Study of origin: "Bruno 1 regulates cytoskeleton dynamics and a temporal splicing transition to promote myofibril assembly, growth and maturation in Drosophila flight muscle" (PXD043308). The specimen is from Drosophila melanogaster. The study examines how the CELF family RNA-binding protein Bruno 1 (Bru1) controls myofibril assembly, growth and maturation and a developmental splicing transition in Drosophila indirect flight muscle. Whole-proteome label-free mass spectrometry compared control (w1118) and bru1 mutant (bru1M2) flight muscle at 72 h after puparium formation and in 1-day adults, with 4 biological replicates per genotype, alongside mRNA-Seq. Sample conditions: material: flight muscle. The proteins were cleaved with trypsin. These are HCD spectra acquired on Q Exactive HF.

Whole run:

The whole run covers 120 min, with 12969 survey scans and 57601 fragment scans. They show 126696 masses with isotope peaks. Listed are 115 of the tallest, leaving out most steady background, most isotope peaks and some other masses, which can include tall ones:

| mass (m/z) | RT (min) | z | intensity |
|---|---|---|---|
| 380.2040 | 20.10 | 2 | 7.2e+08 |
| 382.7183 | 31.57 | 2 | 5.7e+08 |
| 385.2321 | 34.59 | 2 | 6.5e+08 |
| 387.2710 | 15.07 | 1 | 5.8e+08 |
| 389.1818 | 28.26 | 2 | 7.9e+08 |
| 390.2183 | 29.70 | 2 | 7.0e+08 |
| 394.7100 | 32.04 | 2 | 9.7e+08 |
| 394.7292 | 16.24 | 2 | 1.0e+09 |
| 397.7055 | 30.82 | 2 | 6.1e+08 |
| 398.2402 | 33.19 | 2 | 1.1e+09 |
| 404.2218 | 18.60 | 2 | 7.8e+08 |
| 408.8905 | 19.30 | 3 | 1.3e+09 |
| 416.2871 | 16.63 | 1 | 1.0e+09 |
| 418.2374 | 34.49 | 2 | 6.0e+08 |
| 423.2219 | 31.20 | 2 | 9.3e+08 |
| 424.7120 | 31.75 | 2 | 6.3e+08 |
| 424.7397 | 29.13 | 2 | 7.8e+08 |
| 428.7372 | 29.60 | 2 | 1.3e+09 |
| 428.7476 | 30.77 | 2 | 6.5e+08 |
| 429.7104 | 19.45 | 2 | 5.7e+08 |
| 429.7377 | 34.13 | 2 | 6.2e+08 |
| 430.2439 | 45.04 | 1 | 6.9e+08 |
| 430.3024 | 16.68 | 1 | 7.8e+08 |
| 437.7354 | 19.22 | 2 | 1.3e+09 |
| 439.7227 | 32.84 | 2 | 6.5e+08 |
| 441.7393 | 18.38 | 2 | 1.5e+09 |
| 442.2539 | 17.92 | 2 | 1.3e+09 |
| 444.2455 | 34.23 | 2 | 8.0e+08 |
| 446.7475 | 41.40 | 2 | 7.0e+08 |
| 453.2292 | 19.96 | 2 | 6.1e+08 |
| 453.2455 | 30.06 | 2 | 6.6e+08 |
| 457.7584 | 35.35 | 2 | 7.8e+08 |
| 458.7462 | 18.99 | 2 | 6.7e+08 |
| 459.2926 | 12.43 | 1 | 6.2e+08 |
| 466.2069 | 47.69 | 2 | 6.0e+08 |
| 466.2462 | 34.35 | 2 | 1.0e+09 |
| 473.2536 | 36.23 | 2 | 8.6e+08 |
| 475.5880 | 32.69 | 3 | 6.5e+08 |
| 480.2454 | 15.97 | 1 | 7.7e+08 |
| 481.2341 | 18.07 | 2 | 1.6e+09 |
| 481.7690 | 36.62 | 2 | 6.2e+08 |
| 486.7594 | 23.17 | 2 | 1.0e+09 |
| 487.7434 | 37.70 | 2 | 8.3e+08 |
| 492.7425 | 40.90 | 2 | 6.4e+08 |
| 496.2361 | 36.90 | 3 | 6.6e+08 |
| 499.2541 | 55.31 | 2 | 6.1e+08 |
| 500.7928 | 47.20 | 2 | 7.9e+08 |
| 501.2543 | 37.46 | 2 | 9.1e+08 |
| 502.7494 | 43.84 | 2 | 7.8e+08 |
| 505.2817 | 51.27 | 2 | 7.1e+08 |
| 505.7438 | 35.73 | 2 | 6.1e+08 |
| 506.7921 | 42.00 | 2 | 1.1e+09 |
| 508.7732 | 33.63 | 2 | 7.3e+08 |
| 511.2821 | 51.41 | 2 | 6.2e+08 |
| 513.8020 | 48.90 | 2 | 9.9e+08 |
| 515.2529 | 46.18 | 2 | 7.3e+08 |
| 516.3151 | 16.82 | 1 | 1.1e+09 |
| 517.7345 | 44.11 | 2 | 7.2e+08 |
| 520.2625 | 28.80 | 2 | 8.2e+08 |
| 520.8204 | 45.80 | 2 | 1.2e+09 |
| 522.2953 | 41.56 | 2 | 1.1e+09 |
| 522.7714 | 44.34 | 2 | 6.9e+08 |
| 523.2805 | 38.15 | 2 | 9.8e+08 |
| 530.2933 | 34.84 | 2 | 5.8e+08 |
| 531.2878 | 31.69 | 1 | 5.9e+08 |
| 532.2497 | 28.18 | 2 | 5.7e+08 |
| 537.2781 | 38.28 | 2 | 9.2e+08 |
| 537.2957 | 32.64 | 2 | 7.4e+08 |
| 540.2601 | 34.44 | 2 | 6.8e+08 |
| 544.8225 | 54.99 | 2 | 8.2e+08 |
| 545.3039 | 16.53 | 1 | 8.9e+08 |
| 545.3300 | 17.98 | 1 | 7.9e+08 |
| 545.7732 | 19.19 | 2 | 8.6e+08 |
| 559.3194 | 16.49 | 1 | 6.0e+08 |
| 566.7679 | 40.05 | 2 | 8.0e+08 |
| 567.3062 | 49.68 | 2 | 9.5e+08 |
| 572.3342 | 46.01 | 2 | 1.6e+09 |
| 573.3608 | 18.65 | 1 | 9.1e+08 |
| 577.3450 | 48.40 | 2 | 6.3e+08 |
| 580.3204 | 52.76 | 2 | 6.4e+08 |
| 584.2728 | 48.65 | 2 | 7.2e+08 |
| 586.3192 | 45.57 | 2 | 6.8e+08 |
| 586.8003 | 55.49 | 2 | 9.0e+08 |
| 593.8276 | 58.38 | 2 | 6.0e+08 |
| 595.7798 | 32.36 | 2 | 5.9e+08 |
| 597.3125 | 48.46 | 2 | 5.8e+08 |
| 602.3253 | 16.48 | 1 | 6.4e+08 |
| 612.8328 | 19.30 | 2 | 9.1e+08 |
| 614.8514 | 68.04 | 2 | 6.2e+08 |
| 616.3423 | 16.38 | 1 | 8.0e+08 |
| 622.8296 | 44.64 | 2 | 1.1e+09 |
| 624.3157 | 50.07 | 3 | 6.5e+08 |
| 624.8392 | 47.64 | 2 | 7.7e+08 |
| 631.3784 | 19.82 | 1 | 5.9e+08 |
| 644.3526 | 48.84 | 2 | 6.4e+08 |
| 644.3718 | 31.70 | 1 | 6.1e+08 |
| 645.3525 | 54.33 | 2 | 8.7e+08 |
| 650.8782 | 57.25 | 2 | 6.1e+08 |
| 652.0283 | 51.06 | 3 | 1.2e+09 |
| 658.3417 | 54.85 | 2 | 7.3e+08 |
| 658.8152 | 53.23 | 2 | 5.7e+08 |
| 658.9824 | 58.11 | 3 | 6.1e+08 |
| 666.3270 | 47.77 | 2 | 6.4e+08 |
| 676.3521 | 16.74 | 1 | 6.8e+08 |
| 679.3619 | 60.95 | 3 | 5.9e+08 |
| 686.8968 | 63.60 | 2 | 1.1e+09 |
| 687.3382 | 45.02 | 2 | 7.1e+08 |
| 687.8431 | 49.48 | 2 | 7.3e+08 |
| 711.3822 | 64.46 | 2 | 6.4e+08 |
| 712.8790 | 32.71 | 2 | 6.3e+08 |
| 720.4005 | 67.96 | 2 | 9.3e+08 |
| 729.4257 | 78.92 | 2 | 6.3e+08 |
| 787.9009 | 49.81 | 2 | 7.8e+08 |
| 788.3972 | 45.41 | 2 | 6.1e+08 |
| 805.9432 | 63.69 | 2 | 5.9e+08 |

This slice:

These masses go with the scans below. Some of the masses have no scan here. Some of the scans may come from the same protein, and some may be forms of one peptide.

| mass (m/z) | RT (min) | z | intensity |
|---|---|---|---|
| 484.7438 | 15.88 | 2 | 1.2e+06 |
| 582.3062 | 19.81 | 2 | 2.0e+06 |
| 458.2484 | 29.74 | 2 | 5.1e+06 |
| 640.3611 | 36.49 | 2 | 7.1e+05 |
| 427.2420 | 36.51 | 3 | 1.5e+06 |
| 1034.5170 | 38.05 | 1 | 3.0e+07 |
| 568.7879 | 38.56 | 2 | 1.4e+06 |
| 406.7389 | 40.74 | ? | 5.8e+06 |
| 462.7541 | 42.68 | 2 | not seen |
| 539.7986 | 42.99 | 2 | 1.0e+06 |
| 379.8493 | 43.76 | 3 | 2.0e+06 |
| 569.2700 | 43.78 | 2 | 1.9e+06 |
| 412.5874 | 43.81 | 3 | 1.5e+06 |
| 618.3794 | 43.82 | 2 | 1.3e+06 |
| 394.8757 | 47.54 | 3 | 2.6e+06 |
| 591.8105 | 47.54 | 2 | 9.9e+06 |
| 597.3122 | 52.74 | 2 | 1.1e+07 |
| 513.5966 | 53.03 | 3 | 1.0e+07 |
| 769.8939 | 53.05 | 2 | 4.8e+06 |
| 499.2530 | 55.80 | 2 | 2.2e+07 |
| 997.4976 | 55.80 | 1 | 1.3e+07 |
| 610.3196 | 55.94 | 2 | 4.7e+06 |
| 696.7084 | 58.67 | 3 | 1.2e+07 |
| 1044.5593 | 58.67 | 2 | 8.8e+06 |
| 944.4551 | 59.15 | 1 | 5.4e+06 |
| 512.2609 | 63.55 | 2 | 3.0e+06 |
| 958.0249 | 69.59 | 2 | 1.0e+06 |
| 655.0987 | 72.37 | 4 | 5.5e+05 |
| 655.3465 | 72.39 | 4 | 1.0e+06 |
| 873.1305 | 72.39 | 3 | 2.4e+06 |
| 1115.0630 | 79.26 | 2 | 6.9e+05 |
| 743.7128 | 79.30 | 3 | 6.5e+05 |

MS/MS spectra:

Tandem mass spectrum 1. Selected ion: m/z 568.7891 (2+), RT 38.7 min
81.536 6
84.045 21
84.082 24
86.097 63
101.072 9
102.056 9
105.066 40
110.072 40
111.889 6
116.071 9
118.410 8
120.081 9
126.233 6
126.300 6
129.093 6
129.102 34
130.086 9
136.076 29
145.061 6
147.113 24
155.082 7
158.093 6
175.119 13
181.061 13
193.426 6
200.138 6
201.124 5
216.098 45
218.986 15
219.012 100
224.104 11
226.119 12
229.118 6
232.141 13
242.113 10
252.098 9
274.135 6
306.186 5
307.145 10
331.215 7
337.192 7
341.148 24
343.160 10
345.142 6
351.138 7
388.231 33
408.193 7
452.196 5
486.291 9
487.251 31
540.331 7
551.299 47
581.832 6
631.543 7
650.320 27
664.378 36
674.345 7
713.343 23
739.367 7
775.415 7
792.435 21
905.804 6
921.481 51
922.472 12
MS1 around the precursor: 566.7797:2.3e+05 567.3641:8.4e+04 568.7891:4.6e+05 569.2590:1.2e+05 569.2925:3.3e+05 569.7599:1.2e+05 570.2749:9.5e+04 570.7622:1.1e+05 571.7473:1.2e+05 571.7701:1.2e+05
Candidate: SQEQLYGVGR
P(correct): 99%
Source protein: Uncharacterized protein, isoform G (CG6239, M9NE59)
What each peak is: 84.05 (imm(E-H2O)), 86.10 (imm(L/I)), 101.07 (imm(Q)), 102.06 (imm(E)), 136.08 (imm(Y)), 158.09 (y1-NH3), 175.12 (y1), 216.10 (b2), 232.14 (y2), 345.14 (b3), 388.23 (y4), 551.30 (y5), 664.38 (y6), 775.42 (y7-NH3), 792.44 (y7), 921.48 (y8)

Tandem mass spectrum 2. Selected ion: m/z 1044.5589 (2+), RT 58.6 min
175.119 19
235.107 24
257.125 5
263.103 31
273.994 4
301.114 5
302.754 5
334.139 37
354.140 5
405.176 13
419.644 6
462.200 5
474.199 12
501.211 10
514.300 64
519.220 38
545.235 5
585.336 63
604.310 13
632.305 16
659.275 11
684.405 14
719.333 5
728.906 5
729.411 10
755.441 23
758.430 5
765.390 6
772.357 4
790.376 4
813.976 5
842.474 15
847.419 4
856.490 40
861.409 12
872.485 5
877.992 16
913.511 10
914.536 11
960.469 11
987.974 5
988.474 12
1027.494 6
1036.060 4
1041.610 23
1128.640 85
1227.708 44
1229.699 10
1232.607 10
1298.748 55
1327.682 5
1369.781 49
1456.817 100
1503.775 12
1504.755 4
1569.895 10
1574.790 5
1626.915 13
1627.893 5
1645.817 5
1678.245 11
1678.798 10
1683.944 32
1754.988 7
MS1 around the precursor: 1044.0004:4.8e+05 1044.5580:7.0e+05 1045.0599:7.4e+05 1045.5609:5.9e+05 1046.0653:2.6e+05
Candidate: DFAAGGISAAVSK(cam)TAVAPIER
P(correct): 90%
Source protein: ADP,ATP carrier protein (sesB, Q26365)
What each peak is: 175.12 (y1), 235.11 (a2), 257.13 (internal-AAGG), 263.10 (b2), 334.14 (b3), 405.18 (b4), 462.20 (b5), 501.21 (b6-H2O), 514.30 (y4), 519.22 (b6), 585.34 (y5), 604.31 (a7), 632.31 (b7), 684.41 (y6), 719.33 (b8), 728.91 (y14++), 755.44 (y7), 772.36 (b9-H2O), 790.38 (b9), 842.47 (y17++), 856.49 (y8), 861.41 (b10), 877.99 (y18++), 913.51 (y19++), 960.47 (b11), 1036.06 (parent-NH3++), 1041.61 (y9), 1128.64 (y10), 1227.71 (y11), 1298.75 (y12), 1369.78 (y13), 1456.82 (y14), 1503.78 (b16), 1569.90 (y15), 1626.92 (y16), 1683.94 (y17), 1754.99 (y18)

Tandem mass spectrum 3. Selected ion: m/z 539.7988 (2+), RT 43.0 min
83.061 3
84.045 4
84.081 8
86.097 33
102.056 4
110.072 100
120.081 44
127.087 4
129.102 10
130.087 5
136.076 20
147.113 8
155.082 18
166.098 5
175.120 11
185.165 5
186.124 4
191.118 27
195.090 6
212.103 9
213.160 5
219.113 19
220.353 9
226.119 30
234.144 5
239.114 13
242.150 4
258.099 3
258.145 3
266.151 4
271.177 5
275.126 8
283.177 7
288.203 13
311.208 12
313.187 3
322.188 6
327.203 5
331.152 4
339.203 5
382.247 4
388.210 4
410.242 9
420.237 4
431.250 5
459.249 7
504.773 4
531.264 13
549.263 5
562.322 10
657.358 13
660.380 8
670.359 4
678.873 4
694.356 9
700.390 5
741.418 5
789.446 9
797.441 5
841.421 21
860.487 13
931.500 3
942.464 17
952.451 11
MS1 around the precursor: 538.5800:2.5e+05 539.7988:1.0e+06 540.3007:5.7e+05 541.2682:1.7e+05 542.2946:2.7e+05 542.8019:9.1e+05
Candidate: FAAGGISAAVSK
P(correct): 80%
Source protein: ADP,ATP carrier protein (sesB, Q26365), if the peptide is right
What each peak is: 84.08 (imm(K-NH3)), 86.10 (imm(L/I)), 120.08 (imm(F)), 129.10 (y1-H2O), 130.09 (y1-NH3), 147.11 (y1), 191.12 (a2), 219.11 (b2), 234.14 (y2), 242.15 (internal-AAV), 258.15 (internal-GIS), 562.32 (y6), 789.45 (y9), 860.49 (y10)

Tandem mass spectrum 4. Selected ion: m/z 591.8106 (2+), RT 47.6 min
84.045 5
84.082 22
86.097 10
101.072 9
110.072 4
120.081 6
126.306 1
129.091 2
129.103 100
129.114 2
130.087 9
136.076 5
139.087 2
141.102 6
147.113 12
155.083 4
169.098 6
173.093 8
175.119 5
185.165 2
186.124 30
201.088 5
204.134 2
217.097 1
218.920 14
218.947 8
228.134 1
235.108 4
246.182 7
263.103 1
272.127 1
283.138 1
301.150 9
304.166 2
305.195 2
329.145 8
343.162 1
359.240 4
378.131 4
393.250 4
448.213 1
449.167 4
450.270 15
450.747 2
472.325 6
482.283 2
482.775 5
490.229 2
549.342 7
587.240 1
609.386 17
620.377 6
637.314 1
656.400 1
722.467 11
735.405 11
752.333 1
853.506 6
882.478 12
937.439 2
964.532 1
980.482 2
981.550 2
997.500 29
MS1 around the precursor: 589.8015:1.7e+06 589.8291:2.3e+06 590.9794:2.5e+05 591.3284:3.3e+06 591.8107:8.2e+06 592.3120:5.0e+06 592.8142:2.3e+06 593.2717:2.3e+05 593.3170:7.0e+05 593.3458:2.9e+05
Candidate: GKDFDAVGFVK
P(correct): 99%
Source protein: ADP,ATP carrier protein (sesB, Q26365)
What each peak is: 84.08 (imm(K-NH3)), 120.08 (imm(F)), 129.10 (y1-H2O), 130.09 (y1-NH3), 147.11 (y1), 169.10 (b2-NH3), 186.12 (b2), 228.13 (internal-AVG), 246.18 (y2), 283.14 (b3-H2O), 301.15 (b3), 304.17 (internal-VGF), 343.16 (internal-DAVG), 378.13 (internal-DFD), 393.25 (y3), 449.17 (internal-DFDA), 450.27 (y4), 549.34 (y5), 620.38 (y6), 735.41 (y7), 882.48 (y8), 937.44 (b9), 980.48 (y9-NH3), 997.50 (y9)

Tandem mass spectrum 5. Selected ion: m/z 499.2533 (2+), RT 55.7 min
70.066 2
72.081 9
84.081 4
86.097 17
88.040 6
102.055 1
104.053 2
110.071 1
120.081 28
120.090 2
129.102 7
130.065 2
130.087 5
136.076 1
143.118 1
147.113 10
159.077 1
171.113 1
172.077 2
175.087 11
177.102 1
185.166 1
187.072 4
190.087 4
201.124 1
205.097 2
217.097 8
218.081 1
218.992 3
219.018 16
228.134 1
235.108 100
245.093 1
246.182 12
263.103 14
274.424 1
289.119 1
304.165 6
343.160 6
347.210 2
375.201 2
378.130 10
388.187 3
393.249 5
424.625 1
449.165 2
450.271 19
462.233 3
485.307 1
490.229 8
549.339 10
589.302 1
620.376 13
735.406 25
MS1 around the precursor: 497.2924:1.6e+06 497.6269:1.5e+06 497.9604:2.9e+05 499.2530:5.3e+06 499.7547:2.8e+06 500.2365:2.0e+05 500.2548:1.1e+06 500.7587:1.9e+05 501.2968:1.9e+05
Relative to scan 4, the neutral mass is about 185.11 Da lighter. The peaks in common include scan 4's y1, y2, y3, y4, y5, y6 and y7.
Candidate: DFDAVGFVK
P(correct): 99%
Source protein: ADP,ATP carrier protein (sesB, Q26365)
What each peak is: 72.08 (imm(V)), 84.08 (imm(K-NH3)), 88.04 (a1), 120.08 (imm(F)), 129.10 (y1-H2O), 130.09 (y1-NH3), 143.12 (internal-AV-CO), 147.11 (y1), 159.08 (internal-DA-CO), 171.11 (internal-AV), 177.10 (internal-GF-CO), 187.07 (internal-DA), 205.10 (internal-GF), 228.13 (internal-AVG), 235.11 (a2), 245.09 (b2-H2O), 246.18 (y2), 263.10 (b2), 304.17 (internal-VGF), 343.16 (internal-DAVG), 375.20 (internal-AVGF), 378.13 (b3), 393.25 (y3), 449.17 (b4), 450.27 (y4), 549.34 (y5), 620.38 (y6), 735.41 (y7)

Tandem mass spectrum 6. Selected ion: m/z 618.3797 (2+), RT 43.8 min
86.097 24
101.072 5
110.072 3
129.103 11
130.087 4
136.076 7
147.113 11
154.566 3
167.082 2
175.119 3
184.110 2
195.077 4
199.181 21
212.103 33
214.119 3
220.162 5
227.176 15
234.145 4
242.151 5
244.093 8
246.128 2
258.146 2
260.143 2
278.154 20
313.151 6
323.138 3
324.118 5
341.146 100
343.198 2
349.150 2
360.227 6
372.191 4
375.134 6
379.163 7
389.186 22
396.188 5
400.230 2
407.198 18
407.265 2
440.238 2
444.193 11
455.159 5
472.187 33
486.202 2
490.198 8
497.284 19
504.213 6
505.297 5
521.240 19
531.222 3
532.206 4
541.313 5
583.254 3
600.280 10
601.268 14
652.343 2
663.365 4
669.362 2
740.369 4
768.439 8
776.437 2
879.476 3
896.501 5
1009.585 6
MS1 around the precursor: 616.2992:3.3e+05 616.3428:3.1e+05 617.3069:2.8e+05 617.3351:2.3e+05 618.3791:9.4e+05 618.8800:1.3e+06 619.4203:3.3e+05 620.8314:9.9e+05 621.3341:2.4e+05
Candidate: LLLQVQH(cam)ISK
P(correct): 75%
Source protein: ADP,ATP carrier protein (sesB, Q26365), if the peptide is right
What each peak is: 86.10 (imm(L/I)), 101.07 (imm(Q)), 110.07 (imm(H)), 129.10 (y1-H2O), 130.09 (y1-NH3), 147.11 (y1), 199.18 (a2), 227.18 (b2), 234.15 (y2), 440.24 (y7-NH3++), 505.30 (y8++), 541.31 (y4), 652.34 (y5-NH3), 669.36 (y5), 768.44 (y6), 879.48 (y7-NH3), 896.50 (y7), 1009.59 (y8)

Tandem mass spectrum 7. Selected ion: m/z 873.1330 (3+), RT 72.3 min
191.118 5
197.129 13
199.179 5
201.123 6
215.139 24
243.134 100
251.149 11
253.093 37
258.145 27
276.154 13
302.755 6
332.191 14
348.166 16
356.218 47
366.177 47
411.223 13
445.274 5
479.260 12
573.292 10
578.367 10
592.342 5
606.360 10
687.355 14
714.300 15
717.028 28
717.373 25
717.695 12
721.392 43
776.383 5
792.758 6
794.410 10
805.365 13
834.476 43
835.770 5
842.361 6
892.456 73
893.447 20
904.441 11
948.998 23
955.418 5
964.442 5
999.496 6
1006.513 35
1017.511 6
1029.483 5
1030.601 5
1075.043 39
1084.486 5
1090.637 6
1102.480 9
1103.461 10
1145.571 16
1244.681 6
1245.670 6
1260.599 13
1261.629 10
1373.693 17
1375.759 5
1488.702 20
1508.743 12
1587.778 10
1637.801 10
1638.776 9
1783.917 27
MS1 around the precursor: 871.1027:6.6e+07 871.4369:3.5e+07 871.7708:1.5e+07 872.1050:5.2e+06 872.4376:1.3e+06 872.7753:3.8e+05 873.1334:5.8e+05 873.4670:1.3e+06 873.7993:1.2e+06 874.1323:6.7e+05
Candidate: IEIIHDIPVVDIDQLVRDEEEK
P(correct): 99%
Source protein: Uncharacterized protein, isoform G (CG6239, M9NE59)
What each peak is: 197.13 (internal-PV), 215.14 (a2), 243.13 (b2), 251.15 (internal-IH), 253.09 (internal-HD), 258.15 (y2-H2O), 276.15 (y2), 356.22 (b3), 366.18 (internal-IHD), 411.22 (internal-PVVD), 479.26 (internal-IIHD), 573.29 (y9++), 578.37 (a5), 606.36 (b5), 687.36 (y11++), 721.39 (b6), 794.41 (y13++), 805.37 (y6), 834.48 (b7), 892.46 (y15++), 904.44 (y7), 949.00 (y16++), 999.50 (y8-H2O), 1006.51 (y17++), 1017.51 (y8), 1030.60 (b9), 1075.04 (y18++), 1145.57 (y9), 1244.68 (b11), 1260.60 (y10), 1373.69 (y11), 1488.70 (y12), 1587.78 (y13), 1783.92 (y15)

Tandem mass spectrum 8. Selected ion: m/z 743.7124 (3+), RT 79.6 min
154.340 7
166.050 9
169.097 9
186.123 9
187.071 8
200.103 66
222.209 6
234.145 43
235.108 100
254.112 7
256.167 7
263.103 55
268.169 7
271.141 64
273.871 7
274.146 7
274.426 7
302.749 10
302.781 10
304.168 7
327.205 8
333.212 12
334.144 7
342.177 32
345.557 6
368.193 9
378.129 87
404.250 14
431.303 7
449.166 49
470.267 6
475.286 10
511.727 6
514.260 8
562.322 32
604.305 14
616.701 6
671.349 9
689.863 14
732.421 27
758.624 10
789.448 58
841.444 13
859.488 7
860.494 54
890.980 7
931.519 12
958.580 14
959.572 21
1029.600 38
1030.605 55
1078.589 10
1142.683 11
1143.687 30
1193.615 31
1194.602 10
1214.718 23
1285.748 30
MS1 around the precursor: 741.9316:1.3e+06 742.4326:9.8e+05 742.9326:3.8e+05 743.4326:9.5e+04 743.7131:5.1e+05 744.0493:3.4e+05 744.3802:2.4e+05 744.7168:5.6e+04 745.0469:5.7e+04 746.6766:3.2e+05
Relative to scan 5, the neutral mass is about 1231.62 Da heavier. The peaks in common include scan 5's b2, b3 and b4.
Candidate: DFDAVGFVK(cam)DFAAGGISAAVSK
P(correct): 90%
Source protein: ADP,ATP carrier protein (sesB, Q26365)
What each peak is: 187.07 (internal-DA), 200.10 (internal-AAG), 234.15 (y2), 235.11 (a2), 263.10 (b2), 304.17 (internal-VGF), 333.21 (y3), 378.13 (b3), 404.25 (y4), 449.17 (b4), 475.29 (y5), 562.32 (y6), 689.86 (y14++), 732.42 (y8), 789.45 (y9), 841.44 (y17++), 860.49 (y10), 890.98 (y18++), 931.52 (y11), 1078.59 (y12), 1193.62 (y13)

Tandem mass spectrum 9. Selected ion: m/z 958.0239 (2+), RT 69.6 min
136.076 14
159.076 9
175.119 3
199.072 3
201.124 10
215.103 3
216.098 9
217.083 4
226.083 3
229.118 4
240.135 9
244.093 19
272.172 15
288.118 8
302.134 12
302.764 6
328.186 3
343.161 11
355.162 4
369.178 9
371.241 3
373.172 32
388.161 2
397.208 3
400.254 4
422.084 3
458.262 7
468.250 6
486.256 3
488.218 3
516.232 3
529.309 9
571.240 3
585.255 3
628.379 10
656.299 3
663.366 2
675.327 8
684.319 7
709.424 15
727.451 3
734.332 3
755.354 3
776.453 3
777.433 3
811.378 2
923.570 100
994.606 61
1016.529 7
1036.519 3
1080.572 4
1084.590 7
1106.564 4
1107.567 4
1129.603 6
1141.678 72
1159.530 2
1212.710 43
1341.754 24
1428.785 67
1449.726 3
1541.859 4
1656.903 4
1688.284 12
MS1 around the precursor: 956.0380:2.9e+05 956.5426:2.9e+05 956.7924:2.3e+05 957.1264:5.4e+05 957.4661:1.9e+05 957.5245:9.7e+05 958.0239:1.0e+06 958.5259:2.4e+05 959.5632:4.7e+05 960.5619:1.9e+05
Candidate: ASVDISEAFAPVVVSAVPR as its M+1 isotope
P(correct): 99%
Source protein: Uncharacterized protein, isoform G (CG6239, M9NE59)
What each peak is: 159.08 (b2), 175.12 (y1), 199.07 (internal-SE-H2O), 201.12 (internal-IS), 215.10 (internal-VD), 217.08 (internal-SE), 229.12 (internal-DI), 240.14 (b3-H2O), 272.17 (y2), 288.12 (internal-SEA), 302.13 (internal-SVD), 328.19 (internal-VDI), 355.16 (b4-H2O), 371.24 (y3), 373.17 (b4), 458.26 (a5), 468.25 (b5-H2O), 486.26 (b5), 529.31 (y5), 628.38 (y6), 684.32 (b7-H2O), 727.45 (y7), 755.35 (b8-H2O), 923.57 (y9), 994.61 (y10), 1141.68 (y11), 1212.71 (y12), 1341.75 (y13), 1428.79 (y14), 1541.86 (y15), 1656.90 (y16)

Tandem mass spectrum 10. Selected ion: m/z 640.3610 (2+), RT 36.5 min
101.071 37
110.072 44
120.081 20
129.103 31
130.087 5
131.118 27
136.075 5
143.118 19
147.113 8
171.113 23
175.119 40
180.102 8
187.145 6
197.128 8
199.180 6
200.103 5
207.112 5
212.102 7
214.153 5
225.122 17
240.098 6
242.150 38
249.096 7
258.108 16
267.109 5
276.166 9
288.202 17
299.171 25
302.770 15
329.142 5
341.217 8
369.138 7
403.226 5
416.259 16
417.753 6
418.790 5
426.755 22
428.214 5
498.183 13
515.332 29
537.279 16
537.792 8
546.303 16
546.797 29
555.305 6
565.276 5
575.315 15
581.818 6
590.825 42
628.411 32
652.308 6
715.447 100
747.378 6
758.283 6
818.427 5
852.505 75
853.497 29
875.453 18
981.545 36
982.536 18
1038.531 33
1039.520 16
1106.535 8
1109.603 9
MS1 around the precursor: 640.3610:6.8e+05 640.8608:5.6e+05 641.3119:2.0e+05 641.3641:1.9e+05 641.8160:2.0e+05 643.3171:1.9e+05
Candidate: VAQEHSIVQIR
P(correct): 99%
Source protein: Uncharacterized protein, isoform G (CG6239, M9NE59)
What each peak is: 101.07 (imm(Q)), 110.07 (imm(H)), 143.12 (a2), 171.11 (b2), 175.12 (y1), 200.10 (internal-AQ), 214.15 (internal-QI-CO), 240.10 (internal-QE-H2O), 242.15 (internal-QI), 249.10 (internal-EH-H2O), 258.11 (internal-QE), 267.11 (internal-EH), 288.20 (y2), 299.17 (b3), 329.14 (internal-AQE), 341.22 (internal-IVQ), 416.26 (y3), 417.75 (y7-H2O++), 426.76 (y7++), 428.21 (b4), 515.33 (y4), 537.28 (a5), 546.30 (y9-H2O++), 546.80 (y9-NH3++), 555.31 (y9++), 565.28 (b5), 581.82 (y10-H2O++), 590.83 (y10++), 628.41 (y5), 652.31 (b6), 715.45 (y6), 747.38 (b7-H2O), 852.51 (y7), 981.55 (y8), 1109.60 (y9)

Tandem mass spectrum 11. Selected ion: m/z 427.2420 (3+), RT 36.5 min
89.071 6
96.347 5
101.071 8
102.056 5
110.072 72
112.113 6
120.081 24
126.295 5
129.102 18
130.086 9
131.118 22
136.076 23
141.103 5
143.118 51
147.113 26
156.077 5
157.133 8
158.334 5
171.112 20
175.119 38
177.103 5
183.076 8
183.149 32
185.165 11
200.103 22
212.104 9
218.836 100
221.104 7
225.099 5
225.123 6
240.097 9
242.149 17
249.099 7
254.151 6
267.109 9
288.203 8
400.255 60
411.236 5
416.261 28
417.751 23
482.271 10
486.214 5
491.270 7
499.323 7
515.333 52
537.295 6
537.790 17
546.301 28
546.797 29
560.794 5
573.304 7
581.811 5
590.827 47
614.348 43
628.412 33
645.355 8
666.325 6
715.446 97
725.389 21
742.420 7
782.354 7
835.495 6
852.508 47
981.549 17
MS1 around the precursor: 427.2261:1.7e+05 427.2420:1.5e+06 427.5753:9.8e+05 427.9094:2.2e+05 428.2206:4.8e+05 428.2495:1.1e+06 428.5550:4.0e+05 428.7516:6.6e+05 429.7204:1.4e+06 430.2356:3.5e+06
The same neutral mass as scan 10, at another charge and at about the same time. The peaks in common include scan 10's y2, y3, y4, y5, y6, y7, y8 and y10++.
Candidate: VAQEHSIVQIR
P(correct): 99%
Source protein: Uncharacterized protein, isoform G (CG6239, M9NE59)
What each peak is: 101.07 (imm(Q)), 102.06 (imm(E)), 110.07 (imm(H)), 143.12 (a2), 171.11 (b2), 175.12 (y1), 200.10 (internal-AQ), 225.10 (internal-HS), 242.15 (internal-QI), 249.10 (internal-EH-H2O), 267.11 (internal-EH), 288.20 (y2), 416.26 (y3), 417.75 (y7-H2O++), 482.27 (y8-H2O++), 491.27 (y8++), 515.33 (y4), 546.30 (y9-H2O++), 546.80 (y9-NH3++), 590.83 (y10++), 628.41 (y5), 715.45 (y6), 852.51 (y7), 981.55 (y8)

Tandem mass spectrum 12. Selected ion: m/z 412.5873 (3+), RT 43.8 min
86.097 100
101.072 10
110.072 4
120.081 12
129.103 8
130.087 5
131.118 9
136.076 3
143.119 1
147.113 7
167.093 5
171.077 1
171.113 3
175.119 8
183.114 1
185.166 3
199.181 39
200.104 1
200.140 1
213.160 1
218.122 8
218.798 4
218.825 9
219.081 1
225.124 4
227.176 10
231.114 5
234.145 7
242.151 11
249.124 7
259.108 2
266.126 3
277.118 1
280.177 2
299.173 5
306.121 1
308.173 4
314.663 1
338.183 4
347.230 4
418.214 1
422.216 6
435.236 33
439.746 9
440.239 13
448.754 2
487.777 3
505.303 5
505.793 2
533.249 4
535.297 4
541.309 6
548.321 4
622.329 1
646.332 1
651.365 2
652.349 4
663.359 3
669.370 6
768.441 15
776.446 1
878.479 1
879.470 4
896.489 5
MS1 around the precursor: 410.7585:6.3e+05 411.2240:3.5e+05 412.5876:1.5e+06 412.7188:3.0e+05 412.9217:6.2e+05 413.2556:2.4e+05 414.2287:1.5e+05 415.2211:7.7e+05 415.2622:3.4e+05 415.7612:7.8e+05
Candidate: LLLQVQH(cam)ISK
P(correct): 90%
Source protein: ADP,ATP carrier protein (sesB, Q26365)
What each peak is: 86.10 (imm(L/I)), 101.07 (imm(Q)), 110.07 (imm(H)), 129.10 (y1-H2O), 130.09 (y1-NH3), 147.11 (y1), 199.18 (a2), 227.18 (b2), 234.15 (y2), 242.15 (internal-LQ), 280.18 (internal-H(cam)I-CO), 308.17 (internal-H(cam)I), 347.23 (y3), 422.22 (internal-VQH(cam)), 439.75 (y7-H2O++), 440.24 (y7-NH3++), 448.75 (y7++), 535.30 (internal-VQH(cam)I), 541.31 (y4), 651.37 (y5-H2O), 652.35 (y5-NH3), 669.37 (y5), 768.44 (y6), 878.48 (y7-H2O), 879.47 (y7-NH3), 896.49 (y7)

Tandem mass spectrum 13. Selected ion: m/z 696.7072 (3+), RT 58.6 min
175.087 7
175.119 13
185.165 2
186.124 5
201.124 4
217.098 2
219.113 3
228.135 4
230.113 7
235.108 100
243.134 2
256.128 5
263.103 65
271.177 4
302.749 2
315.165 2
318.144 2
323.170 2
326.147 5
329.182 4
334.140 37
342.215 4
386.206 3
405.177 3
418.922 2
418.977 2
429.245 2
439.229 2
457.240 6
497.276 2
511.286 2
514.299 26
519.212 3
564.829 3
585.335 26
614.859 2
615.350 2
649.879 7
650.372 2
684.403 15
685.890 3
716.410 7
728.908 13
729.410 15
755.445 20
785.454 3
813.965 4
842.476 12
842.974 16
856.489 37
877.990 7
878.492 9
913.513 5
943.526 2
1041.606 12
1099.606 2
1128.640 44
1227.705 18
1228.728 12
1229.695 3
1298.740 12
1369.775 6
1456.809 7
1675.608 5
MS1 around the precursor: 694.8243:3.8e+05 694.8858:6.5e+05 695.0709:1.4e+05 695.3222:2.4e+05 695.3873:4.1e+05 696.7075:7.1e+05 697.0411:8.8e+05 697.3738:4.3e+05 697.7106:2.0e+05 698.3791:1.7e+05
The same neutral mass as scan 2, in a different charge state and at about the same time. Recurring here: that scan's y11, y12, y13, y14, y14++, y17++, y18++ and y19++.
Candidate: DFAAGGISAAVSK(cam)TAVAPIER
P(correct): 90%
Source protein: ADP,ATP carrier protein (sesB, Q26365)
What each peak is: 175.12 (y1), 201.12 (internal-IS), 219.11 (internal-FA), 228.14 (internal-GGI), 230.11 (internal-SAA), 235.11 (a2), 243.13 (internal-IE), 263.10 (b2), 315.17 (internal-GGIS), 329.18 (internal-GISA), 334.14 (b3), 405.18 (b4), 497.28 (y4-NH3), 514.30 (y4), 564.83 (y10++), 585.34 (y5), 649.88 (y12++), 684.40 (y6), 728.91 (y14++), 729.41 (y14++ isotope), 755.45 (y7), 785.45 (y15++), 813.97 (y16++), 842.48 (y17++), 842.97 (y17++ isotope), 856.49 (y8), 877.99 (y18++), 878.49 (y18++ isotope), 913.51 (y19++), 1041.61 (y9), 1128.64 (y10), 1227.71 (y11), 1298.74 (y12), 1369.78 (y13), 1456.81 (y14)

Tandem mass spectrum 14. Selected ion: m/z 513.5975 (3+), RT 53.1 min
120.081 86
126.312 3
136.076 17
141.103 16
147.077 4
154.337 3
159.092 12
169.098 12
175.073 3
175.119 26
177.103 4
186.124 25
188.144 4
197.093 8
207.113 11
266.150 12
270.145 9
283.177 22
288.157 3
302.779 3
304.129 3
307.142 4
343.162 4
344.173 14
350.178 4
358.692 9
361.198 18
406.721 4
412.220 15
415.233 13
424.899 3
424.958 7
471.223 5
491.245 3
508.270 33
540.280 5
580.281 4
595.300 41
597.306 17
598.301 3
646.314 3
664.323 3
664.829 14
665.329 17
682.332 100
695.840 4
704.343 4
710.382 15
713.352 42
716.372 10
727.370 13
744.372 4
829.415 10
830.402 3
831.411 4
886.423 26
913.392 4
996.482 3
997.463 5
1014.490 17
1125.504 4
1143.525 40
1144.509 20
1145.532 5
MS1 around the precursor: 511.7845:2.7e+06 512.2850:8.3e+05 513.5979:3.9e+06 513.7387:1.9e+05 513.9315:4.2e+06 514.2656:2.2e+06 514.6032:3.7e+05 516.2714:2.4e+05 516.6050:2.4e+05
Candidate: IPK(cam)EQGFSSFWR
P(correct): 90%
Source protein: ADP,ATP carrier protein (sesB, Q26365)
What each peak is: 120.08 (imm(F)), 147.08 (internal-SS-CO), 159.09 (imm(W)), 175.07 (internal-SS), 175.12 (y1), 283.18 (internal-PK(cam)), 344.17 (y2-NH3), 361.20 (y2), 412.22 (internal-PK(cam)E), 491.25 (y3-NH3), 508.27 (y3), 540.28 (internal-PK(cam)EQ), 595.30 (y4), 664.32 (y5-H2O), 664.83 (y10++), 665.33 (y10++ isotope), 682.33 (y5), 704.34 (y11-H2O++), 710.38 (b6), 713.35 (y11++), 744.37 (internal-PK(cam)EQGF), 829.42 (y6), 886.42 (y7), 996.48 (y8-H2O), 997.46 (y8-NH3), 1014.49 (y8), 1125.50 (y9-H2O), 1143.53 (y9)

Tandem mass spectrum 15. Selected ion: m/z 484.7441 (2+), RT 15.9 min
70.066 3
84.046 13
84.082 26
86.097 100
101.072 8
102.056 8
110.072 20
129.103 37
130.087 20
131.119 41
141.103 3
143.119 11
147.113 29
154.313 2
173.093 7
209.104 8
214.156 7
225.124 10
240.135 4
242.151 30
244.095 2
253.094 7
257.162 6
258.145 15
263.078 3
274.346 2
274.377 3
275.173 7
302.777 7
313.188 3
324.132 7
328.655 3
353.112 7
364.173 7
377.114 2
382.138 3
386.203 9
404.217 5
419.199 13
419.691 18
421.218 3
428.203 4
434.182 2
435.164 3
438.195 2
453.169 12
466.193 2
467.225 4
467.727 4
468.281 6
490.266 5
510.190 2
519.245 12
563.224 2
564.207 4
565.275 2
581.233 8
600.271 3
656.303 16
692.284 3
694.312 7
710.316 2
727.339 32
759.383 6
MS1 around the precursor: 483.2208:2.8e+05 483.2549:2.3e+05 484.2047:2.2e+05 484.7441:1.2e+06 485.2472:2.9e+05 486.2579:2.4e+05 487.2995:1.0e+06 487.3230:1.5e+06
Candidate: LQAHDEQK
P(correct): 99%
Source protein: Membrane-bound acylglycerophosphatidylinositol O-acyltransferase frj (frj, Q9VMD5)
What each peak is: 84.05 (imm(E-H2O)), 84.08 (imm(K-NH3)), 86.10 (imm(L/I)), 101.07 (imm(Q)), 102.06 (imm(E)), 110.07 (imm(H)), 129.10 (y1-H2O), 130.09 (y1-NH3), 147.11 (y1), 209.10 (internal-AH), 214.16 (a2), 225.12 (b2-NH3), 242.15 (b2), 253.09 (internal-HD), 257.16 (y2-H2O), 258.15 (y2-NH3), 275.17 (y2), 313.19 (b3), 324.13 (internal-AHD), 328.66 (y5++), 364.17 (y6++), 382.14 (internal-HDE), 386.20 (y3-H2O), 404.22 (y3), 419.20 (y7-H2O++), 419.69 (y7-NH3++), 428.20 (y7++), 519.25 (y4), 565.28 (b5), 656.30 (y5), 694.31 (b6), 710.32 (y6-NH3), 727.34 (y6)

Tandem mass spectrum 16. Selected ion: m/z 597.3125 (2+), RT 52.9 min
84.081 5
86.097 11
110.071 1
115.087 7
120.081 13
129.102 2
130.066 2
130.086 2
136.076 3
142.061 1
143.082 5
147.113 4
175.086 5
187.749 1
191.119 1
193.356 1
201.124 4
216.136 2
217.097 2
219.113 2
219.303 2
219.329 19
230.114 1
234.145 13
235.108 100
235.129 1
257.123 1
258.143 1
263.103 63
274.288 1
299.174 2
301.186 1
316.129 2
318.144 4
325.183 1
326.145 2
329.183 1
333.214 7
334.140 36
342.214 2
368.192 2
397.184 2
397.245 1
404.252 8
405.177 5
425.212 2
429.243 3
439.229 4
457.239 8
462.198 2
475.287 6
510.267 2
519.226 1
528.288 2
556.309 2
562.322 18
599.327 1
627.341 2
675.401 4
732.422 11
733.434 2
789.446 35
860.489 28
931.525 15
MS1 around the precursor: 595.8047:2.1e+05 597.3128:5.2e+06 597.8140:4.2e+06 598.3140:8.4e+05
Compared with scan 13, this peptide measures about 894.49 Da lighter. Recurring here: scan 13's b2, b3 and b4. Shifted by that mass: that scan's y9 to 147.11 (y1 here), y10 to 234.15 (y2 here), y11 to 333.21 (y3 here), y12 to 404.25 (y4 here), y13 to 475.29 (y5 here).
Candidate: DFAAGGISAAVSK
P(correct): 99%
Source protein: ADP,ATP carrier protein (sesB, Q26365)
What each peak is: 84.08 (imm(K-NH3)), 86.10 (imm(L/I)), 115.09 (internal-AA-CO), 120.08 (imm(F)), 129.10 (y1-H2O), 130.09 (y1-NH3), 143.08 (internal-AA), 147.11 (y1), 191.12 (internal-FA-CO), 201.12 (internal-IS), 216.14 (y2-H2O), 219.11 (internal-FA), 230.11 (internal-SAA), 234.15 (y2), 235.11 (a2), 257.12 (internal-AAGG), 258.14 (internal-GIS), 263.10 (b2), 299.17 (internal-AGGI), 316.13 (b3-H2O), 329.18 (internal-GISA), 333.21 (y3), 334.14 (b3), 404.25 (y4), 405.18 (b4), 462.20 (b5), 475.29 (y5), 562.32 (y6), 675.40 (y7), 732.42 (y8), 789.45 (y9), 860.49 (y10), 931.53 (y11)

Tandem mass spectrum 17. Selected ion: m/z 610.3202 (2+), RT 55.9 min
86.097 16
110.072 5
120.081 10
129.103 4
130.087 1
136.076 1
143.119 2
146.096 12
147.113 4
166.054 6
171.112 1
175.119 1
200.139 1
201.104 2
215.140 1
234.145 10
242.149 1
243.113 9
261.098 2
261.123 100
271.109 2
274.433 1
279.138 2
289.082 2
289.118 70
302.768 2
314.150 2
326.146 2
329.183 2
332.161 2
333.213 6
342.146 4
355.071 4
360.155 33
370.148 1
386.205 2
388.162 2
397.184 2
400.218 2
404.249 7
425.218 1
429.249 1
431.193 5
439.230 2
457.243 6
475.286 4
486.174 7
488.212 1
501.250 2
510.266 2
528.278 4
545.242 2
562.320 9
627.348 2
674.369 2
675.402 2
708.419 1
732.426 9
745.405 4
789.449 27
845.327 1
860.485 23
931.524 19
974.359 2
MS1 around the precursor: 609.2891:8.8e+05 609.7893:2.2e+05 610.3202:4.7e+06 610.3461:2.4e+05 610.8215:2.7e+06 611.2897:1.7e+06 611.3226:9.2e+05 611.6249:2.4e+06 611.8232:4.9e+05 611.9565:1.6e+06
Relative to scan 16, the neutral mass is about 26.02 Da heavier. Shared peaks include scan 16's y4, y5, y6, y7, y8, y9, y10 and y11. Shifted by that mass: scan 16's b2 to 289.12, b3 to 360.16, b4 to 431.19, b5 to 488.21.
Candidate: (+26)-DFAAGGISAAVSK
P(correct): 80%
Source protein: ADP,ATP carrier protein (sesB, Q26365), if the peptide is right
What each peak is: 86.10 (imm(L/I)), 120.08 (imm(F)), 129.10 (y1-H2O), 130.09 (y1-NH3), 143.12 (internal-GI-CO), 147.11 (y1), 171.11 (internal-GI), 234.15 (y2), 242.15 (internal-AAV), 261.12 (a2), 271.11 (b2-H2O), 289.12 (b2), 329.18 (internal-GISA), 332.16 (a3), 333.21 (y3), 342.15 (b3-H2O), 360.16 (b3), 404.25 (y4), 431.19 (b4), 475.29 (y5), 488.21 (b5), 545.24 (b6), 562.32 (y6), 675.40 (y7), 732.43 (y8), 789.45 (y9), 860.49 (y10), 931.52 (y11)

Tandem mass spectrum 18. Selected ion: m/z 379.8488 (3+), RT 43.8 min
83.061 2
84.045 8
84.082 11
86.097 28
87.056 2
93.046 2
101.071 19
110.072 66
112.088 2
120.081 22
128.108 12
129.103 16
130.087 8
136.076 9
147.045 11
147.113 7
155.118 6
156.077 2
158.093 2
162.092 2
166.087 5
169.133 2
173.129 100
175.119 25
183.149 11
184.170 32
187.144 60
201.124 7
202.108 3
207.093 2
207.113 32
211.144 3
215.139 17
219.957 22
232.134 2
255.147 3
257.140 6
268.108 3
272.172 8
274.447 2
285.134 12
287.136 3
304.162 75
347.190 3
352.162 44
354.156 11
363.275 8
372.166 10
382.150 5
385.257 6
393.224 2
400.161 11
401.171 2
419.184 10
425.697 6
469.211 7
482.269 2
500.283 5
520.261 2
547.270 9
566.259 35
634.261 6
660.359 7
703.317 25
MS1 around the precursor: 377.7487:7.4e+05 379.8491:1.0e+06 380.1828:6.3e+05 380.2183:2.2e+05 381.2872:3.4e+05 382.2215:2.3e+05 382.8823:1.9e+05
Candidate: TVSFHFDER
P(correct): 99%
Source protein: Uncharacterized protein, isoform G (CG6239, M9NE59)
What each peak is: 84.05 (imm(E-H2O)), 110.07 (imm(H)), 112.09 (imm(R-NH3)), 120.08 (imm(F)), 158.09 (y1-NH3), 173.13 (a2), 175.12 (y1), 201.12 (b2), 257.14 (internal-FH-CO), 285.13 (internal-FH), 287.14 (y2-NH3), 304.16 (y2), 352.16 (y5++), 354.16 (internal-SFH-H2O), 372.17 (internal-SFH), 400.16 (internal-HFD), 425.70 (y6++), 469.21 (y7++), 566.26 (y4), 703.32 (y5)

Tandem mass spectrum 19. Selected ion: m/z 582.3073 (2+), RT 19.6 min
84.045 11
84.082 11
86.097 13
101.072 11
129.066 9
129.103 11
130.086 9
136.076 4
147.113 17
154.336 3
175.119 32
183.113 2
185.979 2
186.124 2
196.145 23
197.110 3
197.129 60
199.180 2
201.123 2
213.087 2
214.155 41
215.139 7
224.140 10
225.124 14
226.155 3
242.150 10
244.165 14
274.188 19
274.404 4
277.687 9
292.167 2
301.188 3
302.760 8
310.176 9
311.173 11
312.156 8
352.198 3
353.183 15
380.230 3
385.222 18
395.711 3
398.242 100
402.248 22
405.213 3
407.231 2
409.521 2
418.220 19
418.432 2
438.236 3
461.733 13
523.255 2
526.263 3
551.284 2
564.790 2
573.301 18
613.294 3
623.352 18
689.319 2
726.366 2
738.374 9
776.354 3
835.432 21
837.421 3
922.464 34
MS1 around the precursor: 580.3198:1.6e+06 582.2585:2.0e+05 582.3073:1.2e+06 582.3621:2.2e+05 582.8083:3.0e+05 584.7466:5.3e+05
Candidate: QISPDK(cam)QYK
P(correct): 75%
Source protein: ADP,ATP carrier protein (sesB, Q26365), if the peptide is right
What each peak is: 84.05 (imm(Q-NH3)), 84.08 (imm(K-NH3)), 86.10 (imm(L/I)), 101.07 (a1), 129.10 (y1-H2O), 130.09 (y1-NH3), 136.08 (imm(Y)), 147.11 (y1), 183.11 (internal-IS-H2O), 201.12 (internal-IS), 213.09 (internal-PD), 214.16 (a2), 224.14 (b2-H2O), 225.12 (b2-NH3), 242.15 (b2), 292.17 (y2-H2O), 301.19 (a3), 310.18 (y2), 311.17 (b3-H2O), 312.16 (b3-NH3), 418.22 (y6++), 438.24 (y3), 461.73 (y7++), 523.26 (b5-H2O), 526.26 (internal-PDK(cam)Q), 573.30 (parent-H2O++), 623.35 (y4), 738.37 (y5), 835.43 (y6), 837.42 (b7-NH3), 922.46 (y7)

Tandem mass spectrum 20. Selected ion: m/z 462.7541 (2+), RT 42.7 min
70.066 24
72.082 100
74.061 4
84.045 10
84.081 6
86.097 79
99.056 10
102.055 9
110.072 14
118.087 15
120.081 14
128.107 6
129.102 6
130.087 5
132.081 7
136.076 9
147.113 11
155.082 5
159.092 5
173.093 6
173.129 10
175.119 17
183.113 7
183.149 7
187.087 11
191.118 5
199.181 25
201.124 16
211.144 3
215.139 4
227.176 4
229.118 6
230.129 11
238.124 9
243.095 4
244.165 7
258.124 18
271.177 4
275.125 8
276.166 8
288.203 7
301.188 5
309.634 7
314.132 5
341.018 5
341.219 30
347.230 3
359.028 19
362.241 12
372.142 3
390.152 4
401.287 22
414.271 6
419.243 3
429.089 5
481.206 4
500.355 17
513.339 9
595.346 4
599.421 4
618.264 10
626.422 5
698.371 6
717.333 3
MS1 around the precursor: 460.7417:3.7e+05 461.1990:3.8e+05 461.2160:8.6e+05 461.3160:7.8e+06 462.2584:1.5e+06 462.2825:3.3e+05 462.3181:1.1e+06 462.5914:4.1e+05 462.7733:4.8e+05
Candidate: VTETFSLK
P(correct): 95%
Source protein: Uncharacterized protein, isoform G (CG6239, M9NE59)
What each peak is: 72.08 (imm(V)), 74.06 (imm(T)), 84.05 (imm(E-H2O)), 84.08 (imm(K-NH3)), 86.10 (imm(L/I)), 102.06 (imm(E)), 120.08 (imm(F)), 129.10 (y1-H2O), 130.09 (y1-NH3), 147.11 (y1), 173.13 (a2), 183.11 (b2-H2O), 201.12 (b2), 347.23 (y3), 595.35 (y5)
Further peaks fit a co-eluting peptide: EAPLVLGPK, 2+, precursor 462.28. Ions: 244.17 (y2), 301.19 (y3), 414.27 (y4), 513.34 (y5), 626.42 (y6)

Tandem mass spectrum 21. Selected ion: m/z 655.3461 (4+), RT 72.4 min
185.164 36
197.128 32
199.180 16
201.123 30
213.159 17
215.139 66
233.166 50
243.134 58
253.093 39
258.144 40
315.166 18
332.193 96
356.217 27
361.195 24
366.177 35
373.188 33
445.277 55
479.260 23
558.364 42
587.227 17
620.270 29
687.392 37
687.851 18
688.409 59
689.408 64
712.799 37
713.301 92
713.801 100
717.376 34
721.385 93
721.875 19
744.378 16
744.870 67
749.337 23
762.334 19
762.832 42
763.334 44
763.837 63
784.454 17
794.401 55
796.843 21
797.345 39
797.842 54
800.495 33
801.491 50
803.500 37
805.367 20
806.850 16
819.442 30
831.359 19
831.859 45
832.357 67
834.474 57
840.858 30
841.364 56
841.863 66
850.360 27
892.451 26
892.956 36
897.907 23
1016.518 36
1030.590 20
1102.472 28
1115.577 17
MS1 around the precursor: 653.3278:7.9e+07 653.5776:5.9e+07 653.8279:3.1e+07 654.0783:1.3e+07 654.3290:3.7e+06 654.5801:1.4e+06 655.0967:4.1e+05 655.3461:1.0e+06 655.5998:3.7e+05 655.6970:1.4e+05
Candidate: IEIIHDIPVVDIDQLVRDEEEK as its M+1 isotope
P(correct): 85%
Source protein: Uncharacterized protein, isoform G (CG6239, M9NE59)
What each peak is: 215.14 (a2), 243.13 (b2), 258.14 (y2-H2O), 356.22 (b3), 361.20 (b6++), 366.18 (internal-IHD), 479.26 (internal-IIHD), 721.39 (b6), 744.87 (y12++), 794.40 (y13++), 805.37 (y6), 834.47 (b7), 892.45 (y15++), 892.96 (y15++ isotope), 1030.59 (b9)

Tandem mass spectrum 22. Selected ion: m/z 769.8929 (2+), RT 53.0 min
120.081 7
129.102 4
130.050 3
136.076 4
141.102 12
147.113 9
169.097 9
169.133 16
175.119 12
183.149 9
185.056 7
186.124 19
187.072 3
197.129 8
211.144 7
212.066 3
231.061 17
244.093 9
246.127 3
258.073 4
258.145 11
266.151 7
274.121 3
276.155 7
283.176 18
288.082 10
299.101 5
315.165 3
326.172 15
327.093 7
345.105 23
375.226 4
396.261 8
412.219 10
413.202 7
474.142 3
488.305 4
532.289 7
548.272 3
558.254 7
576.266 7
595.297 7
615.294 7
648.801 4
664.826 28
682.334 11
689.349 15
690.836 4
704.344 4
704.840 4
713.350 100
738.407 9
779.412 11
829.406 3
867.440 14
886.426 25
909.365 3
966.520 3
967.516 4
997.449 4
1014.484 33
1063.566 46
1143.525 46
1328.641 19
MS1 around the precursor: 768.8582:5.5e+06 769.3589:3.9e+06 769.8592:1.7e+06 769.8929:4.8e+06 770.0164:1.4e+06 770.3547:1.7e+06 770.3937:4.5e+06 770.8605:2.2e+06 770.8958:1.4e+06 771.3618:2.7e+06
The same neutral mass as scan 14, at another charge and at about the same time. The peaks in common include scan 14's y4, y5, y6, y7, y8, y9, y10++ and y11++.
Candidate: IPK(cam)EQGFSSFWR
P(correct): 90%
Source protein: ADP,ATP carrier protein (sesB, Q26365)
What each peak is: 120.08 (imm(F)), 175.12 (y1), 183.15 (a2), 211.14 (b2), 283.18 (internal-PK(cam)), 315.17 (internal-K(cam)E), 396.26 (b3), 412.22 (internal-PK(cam)E), 595.30 (y4), 664.83 (y10++), 682.33 (y5), 704.34 (y11-H2O++), 704.84 (y11-NH3++), 713.35 (y11++), 829.41 (y6), 886.43 (y7), 997.45 (y8-NH3), 1014.48 (y8), 1143.53 (y9), 1328.64 (y10)

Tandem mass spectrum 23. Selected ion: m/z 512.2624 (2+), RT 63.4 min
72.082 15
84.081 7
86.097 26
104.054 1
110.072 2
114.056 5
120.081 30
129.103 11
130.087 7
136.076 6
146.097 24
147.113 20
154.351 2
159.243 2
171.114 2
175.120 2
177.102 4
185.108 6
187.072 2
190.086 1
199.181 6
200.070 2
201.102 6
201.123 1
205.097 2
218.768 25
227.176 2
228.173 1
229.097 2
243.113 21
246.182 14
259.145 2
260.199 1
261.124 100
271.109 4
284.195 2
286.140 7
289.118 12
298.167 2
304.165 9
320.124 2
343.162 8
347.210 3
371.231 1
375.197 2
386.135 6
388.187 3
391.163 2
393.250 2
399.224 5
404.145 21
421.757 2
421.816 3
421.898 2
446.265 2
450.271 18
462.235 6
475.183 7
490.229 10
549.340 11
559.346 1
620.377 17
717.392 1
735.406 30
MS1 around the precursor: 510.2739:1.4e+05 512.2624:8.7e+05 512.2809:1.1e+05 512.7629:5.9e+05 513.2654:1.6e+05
Against scan 5, this peptide measures about 26.02 Da heavier. Shared peaks include scan 5's y1, y2, y3, y4, y5, y6 and y7. Moved by the same mass: scan 5's b2 to 289.12, b3 to 404.15, b4 to 475.18.
Candidate: (+26)-DFDAVGFVK
P(correct): 80%
Source protein: ADP,ATP carrier protein (sesB, Q26365), if the peptide is right
What each peak is: 72.08 (imm(V)), 84.08 (imm(K-NH3)), 114.06 (a1), 120.08 (imm(F)), 129.10 (y1-H2O), 130.09 (y1-NH3), 147.11 (y1), 171.11 (internal-AV), 177.10 (internal-GF-CO), 187.07 (internal-DA), 205.10 (internal-GF), 228.17 (y2-H2O), 246.18 (y2), 261.12 (a2), 271.11 (b2-H2O), 286.14 (internal-DAV), 289.12 (b2), 304.17 (internal-VGF), 343.16 (internal-DAVG), 386.14 (b3-H2O), 393.25 (y3), 404.15 (b3), 450.27 (y4), 475.18 (b4), 549.34 (y5), 620.38 (y6), 717.39 (y7-H2O), 735.41 (y7)

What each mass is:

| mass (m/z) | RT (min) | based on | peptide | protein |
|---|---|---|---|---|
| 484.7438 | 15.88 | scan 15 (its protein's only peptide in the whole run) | LQAHDEQK | frj (rests on one peptide) |
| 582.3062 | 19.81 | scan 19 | QISPDK(cam)QYK (uncertain) | sesB, if the peptide is right |
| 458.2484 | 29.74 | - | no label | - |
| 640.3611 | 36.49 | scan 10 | VAQEHSIVQIR | Uncharacterized protein, isoform G (M9NE59) |
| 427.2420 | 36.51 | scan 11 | VAQEHSIVQIR | Uncharacterized protein, isoform G (M9NE59) |
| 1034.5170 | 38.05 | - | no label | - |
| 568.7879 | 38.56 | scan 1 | SQEQLYGVGR | Uncharacterized protein, isoform G (M9NE59) |
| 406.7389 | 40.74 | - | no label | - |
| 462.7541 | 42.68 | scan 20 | VTETFSLK | Uncharacterized protein, isoform G (M9NE59) |
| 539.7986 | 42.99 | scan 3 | FAAGGISAAVSK (uncertain) | sesB, if the peptide is right |
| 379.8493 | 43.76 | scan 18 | TVSFHFDER | Uncharacterized protein, isoform G (M9NE59) |
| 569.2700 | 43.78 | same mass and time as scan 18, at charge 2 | TVSFHFDER | Uncharacterized protein, isoform G (M9NE59) |
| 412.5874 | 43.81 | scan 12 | LLLQVQH(cam)ISK | sesB |
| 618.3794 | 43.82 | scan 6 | LLLQVQH(cam)ISK (uncertain) | sesB, if the peptide is right |
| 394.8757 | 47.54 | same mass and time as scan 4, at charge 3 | GKDFDAVGFVK | sesB |
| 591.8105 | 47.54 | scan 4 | GKDFDAVGFVK | sesB |
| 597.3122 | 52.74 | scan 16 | DFAAGGISAAVSK | sesB |
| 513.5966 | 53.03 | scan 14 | IPK(cam)EQGFSSFWR | sesB |
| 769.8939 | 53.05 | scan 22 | IPK(cam)EQGFSSFWR | sesB |
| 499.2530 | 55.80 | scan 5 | DFDAVGFVK | sesB |
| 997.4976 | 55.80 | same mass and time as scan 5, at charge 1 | DFDAVGFVK | sesB |
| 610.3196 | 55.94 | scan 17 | (+26)-DFAAGGISAAVSK (uncertain) | sesB, if the peptide is right |
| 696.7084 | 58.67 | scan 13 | DFAAGGISAAVSK(cam)TAVAPIER | sesB |
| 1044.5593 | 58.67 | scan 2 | DFAAGGISAAVSK(cam)TAVAPIER | sesB |
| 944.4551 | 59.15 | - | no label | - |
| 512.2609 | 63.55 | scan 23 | (+26)-DFDAVGFVK (uncertain) | sesB, if the peptide is right |
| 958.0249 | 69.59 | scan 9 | ASVDISEAFAPVVVSAVPR as its M+1 isotope | Uncharacterized protein, isoform G (M9NE59) |
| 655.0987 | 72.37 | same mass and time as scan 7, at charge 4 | IEIIHDIPVVDIDQLVRDEEEK | Uncharacterized protein, isoform G (M9NE59) |
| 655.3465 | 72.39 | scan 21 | IEIIHDIPVVDIDQLVRDEEEK as its M+1 isotope | Uncharacterized protein, isoform G (M9NE59) |
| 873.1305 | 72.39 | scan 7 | IEIIHDIPVVDIDQLVRDEEEK | Uncharacterized protein, isoform G (M9NE59) |
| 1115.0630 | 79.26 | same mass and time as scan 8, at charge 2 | DFDAVGFVK(cam)DFAAGGISAAVSK | sesB |
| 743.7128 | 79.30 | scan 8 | DFDAVGFVK(cam)DFAAGGISAAVSK | sesB |

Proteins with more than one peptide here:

- Scans 1, 7, 9, 10, 11, 18, 20 and 21: 6 peptides of Uncharacterized protein, isoform G (CG6239, M9NE59). These scans cover residues 347-357, 387-408, 584-591, 628-646, 752-761 and 765-773 of its 2455 residues.
- Scans 2, 4, 5, 8, 12, 13, 14, 16 and 22: 7 peptides of ADP,ATP carrier protein (sesB, Q26365). These scans cover residues 15-46, 49-58 and 76-87 of its 312 residues. Scans 3, 6, 17, 19 and 23 may belong here too.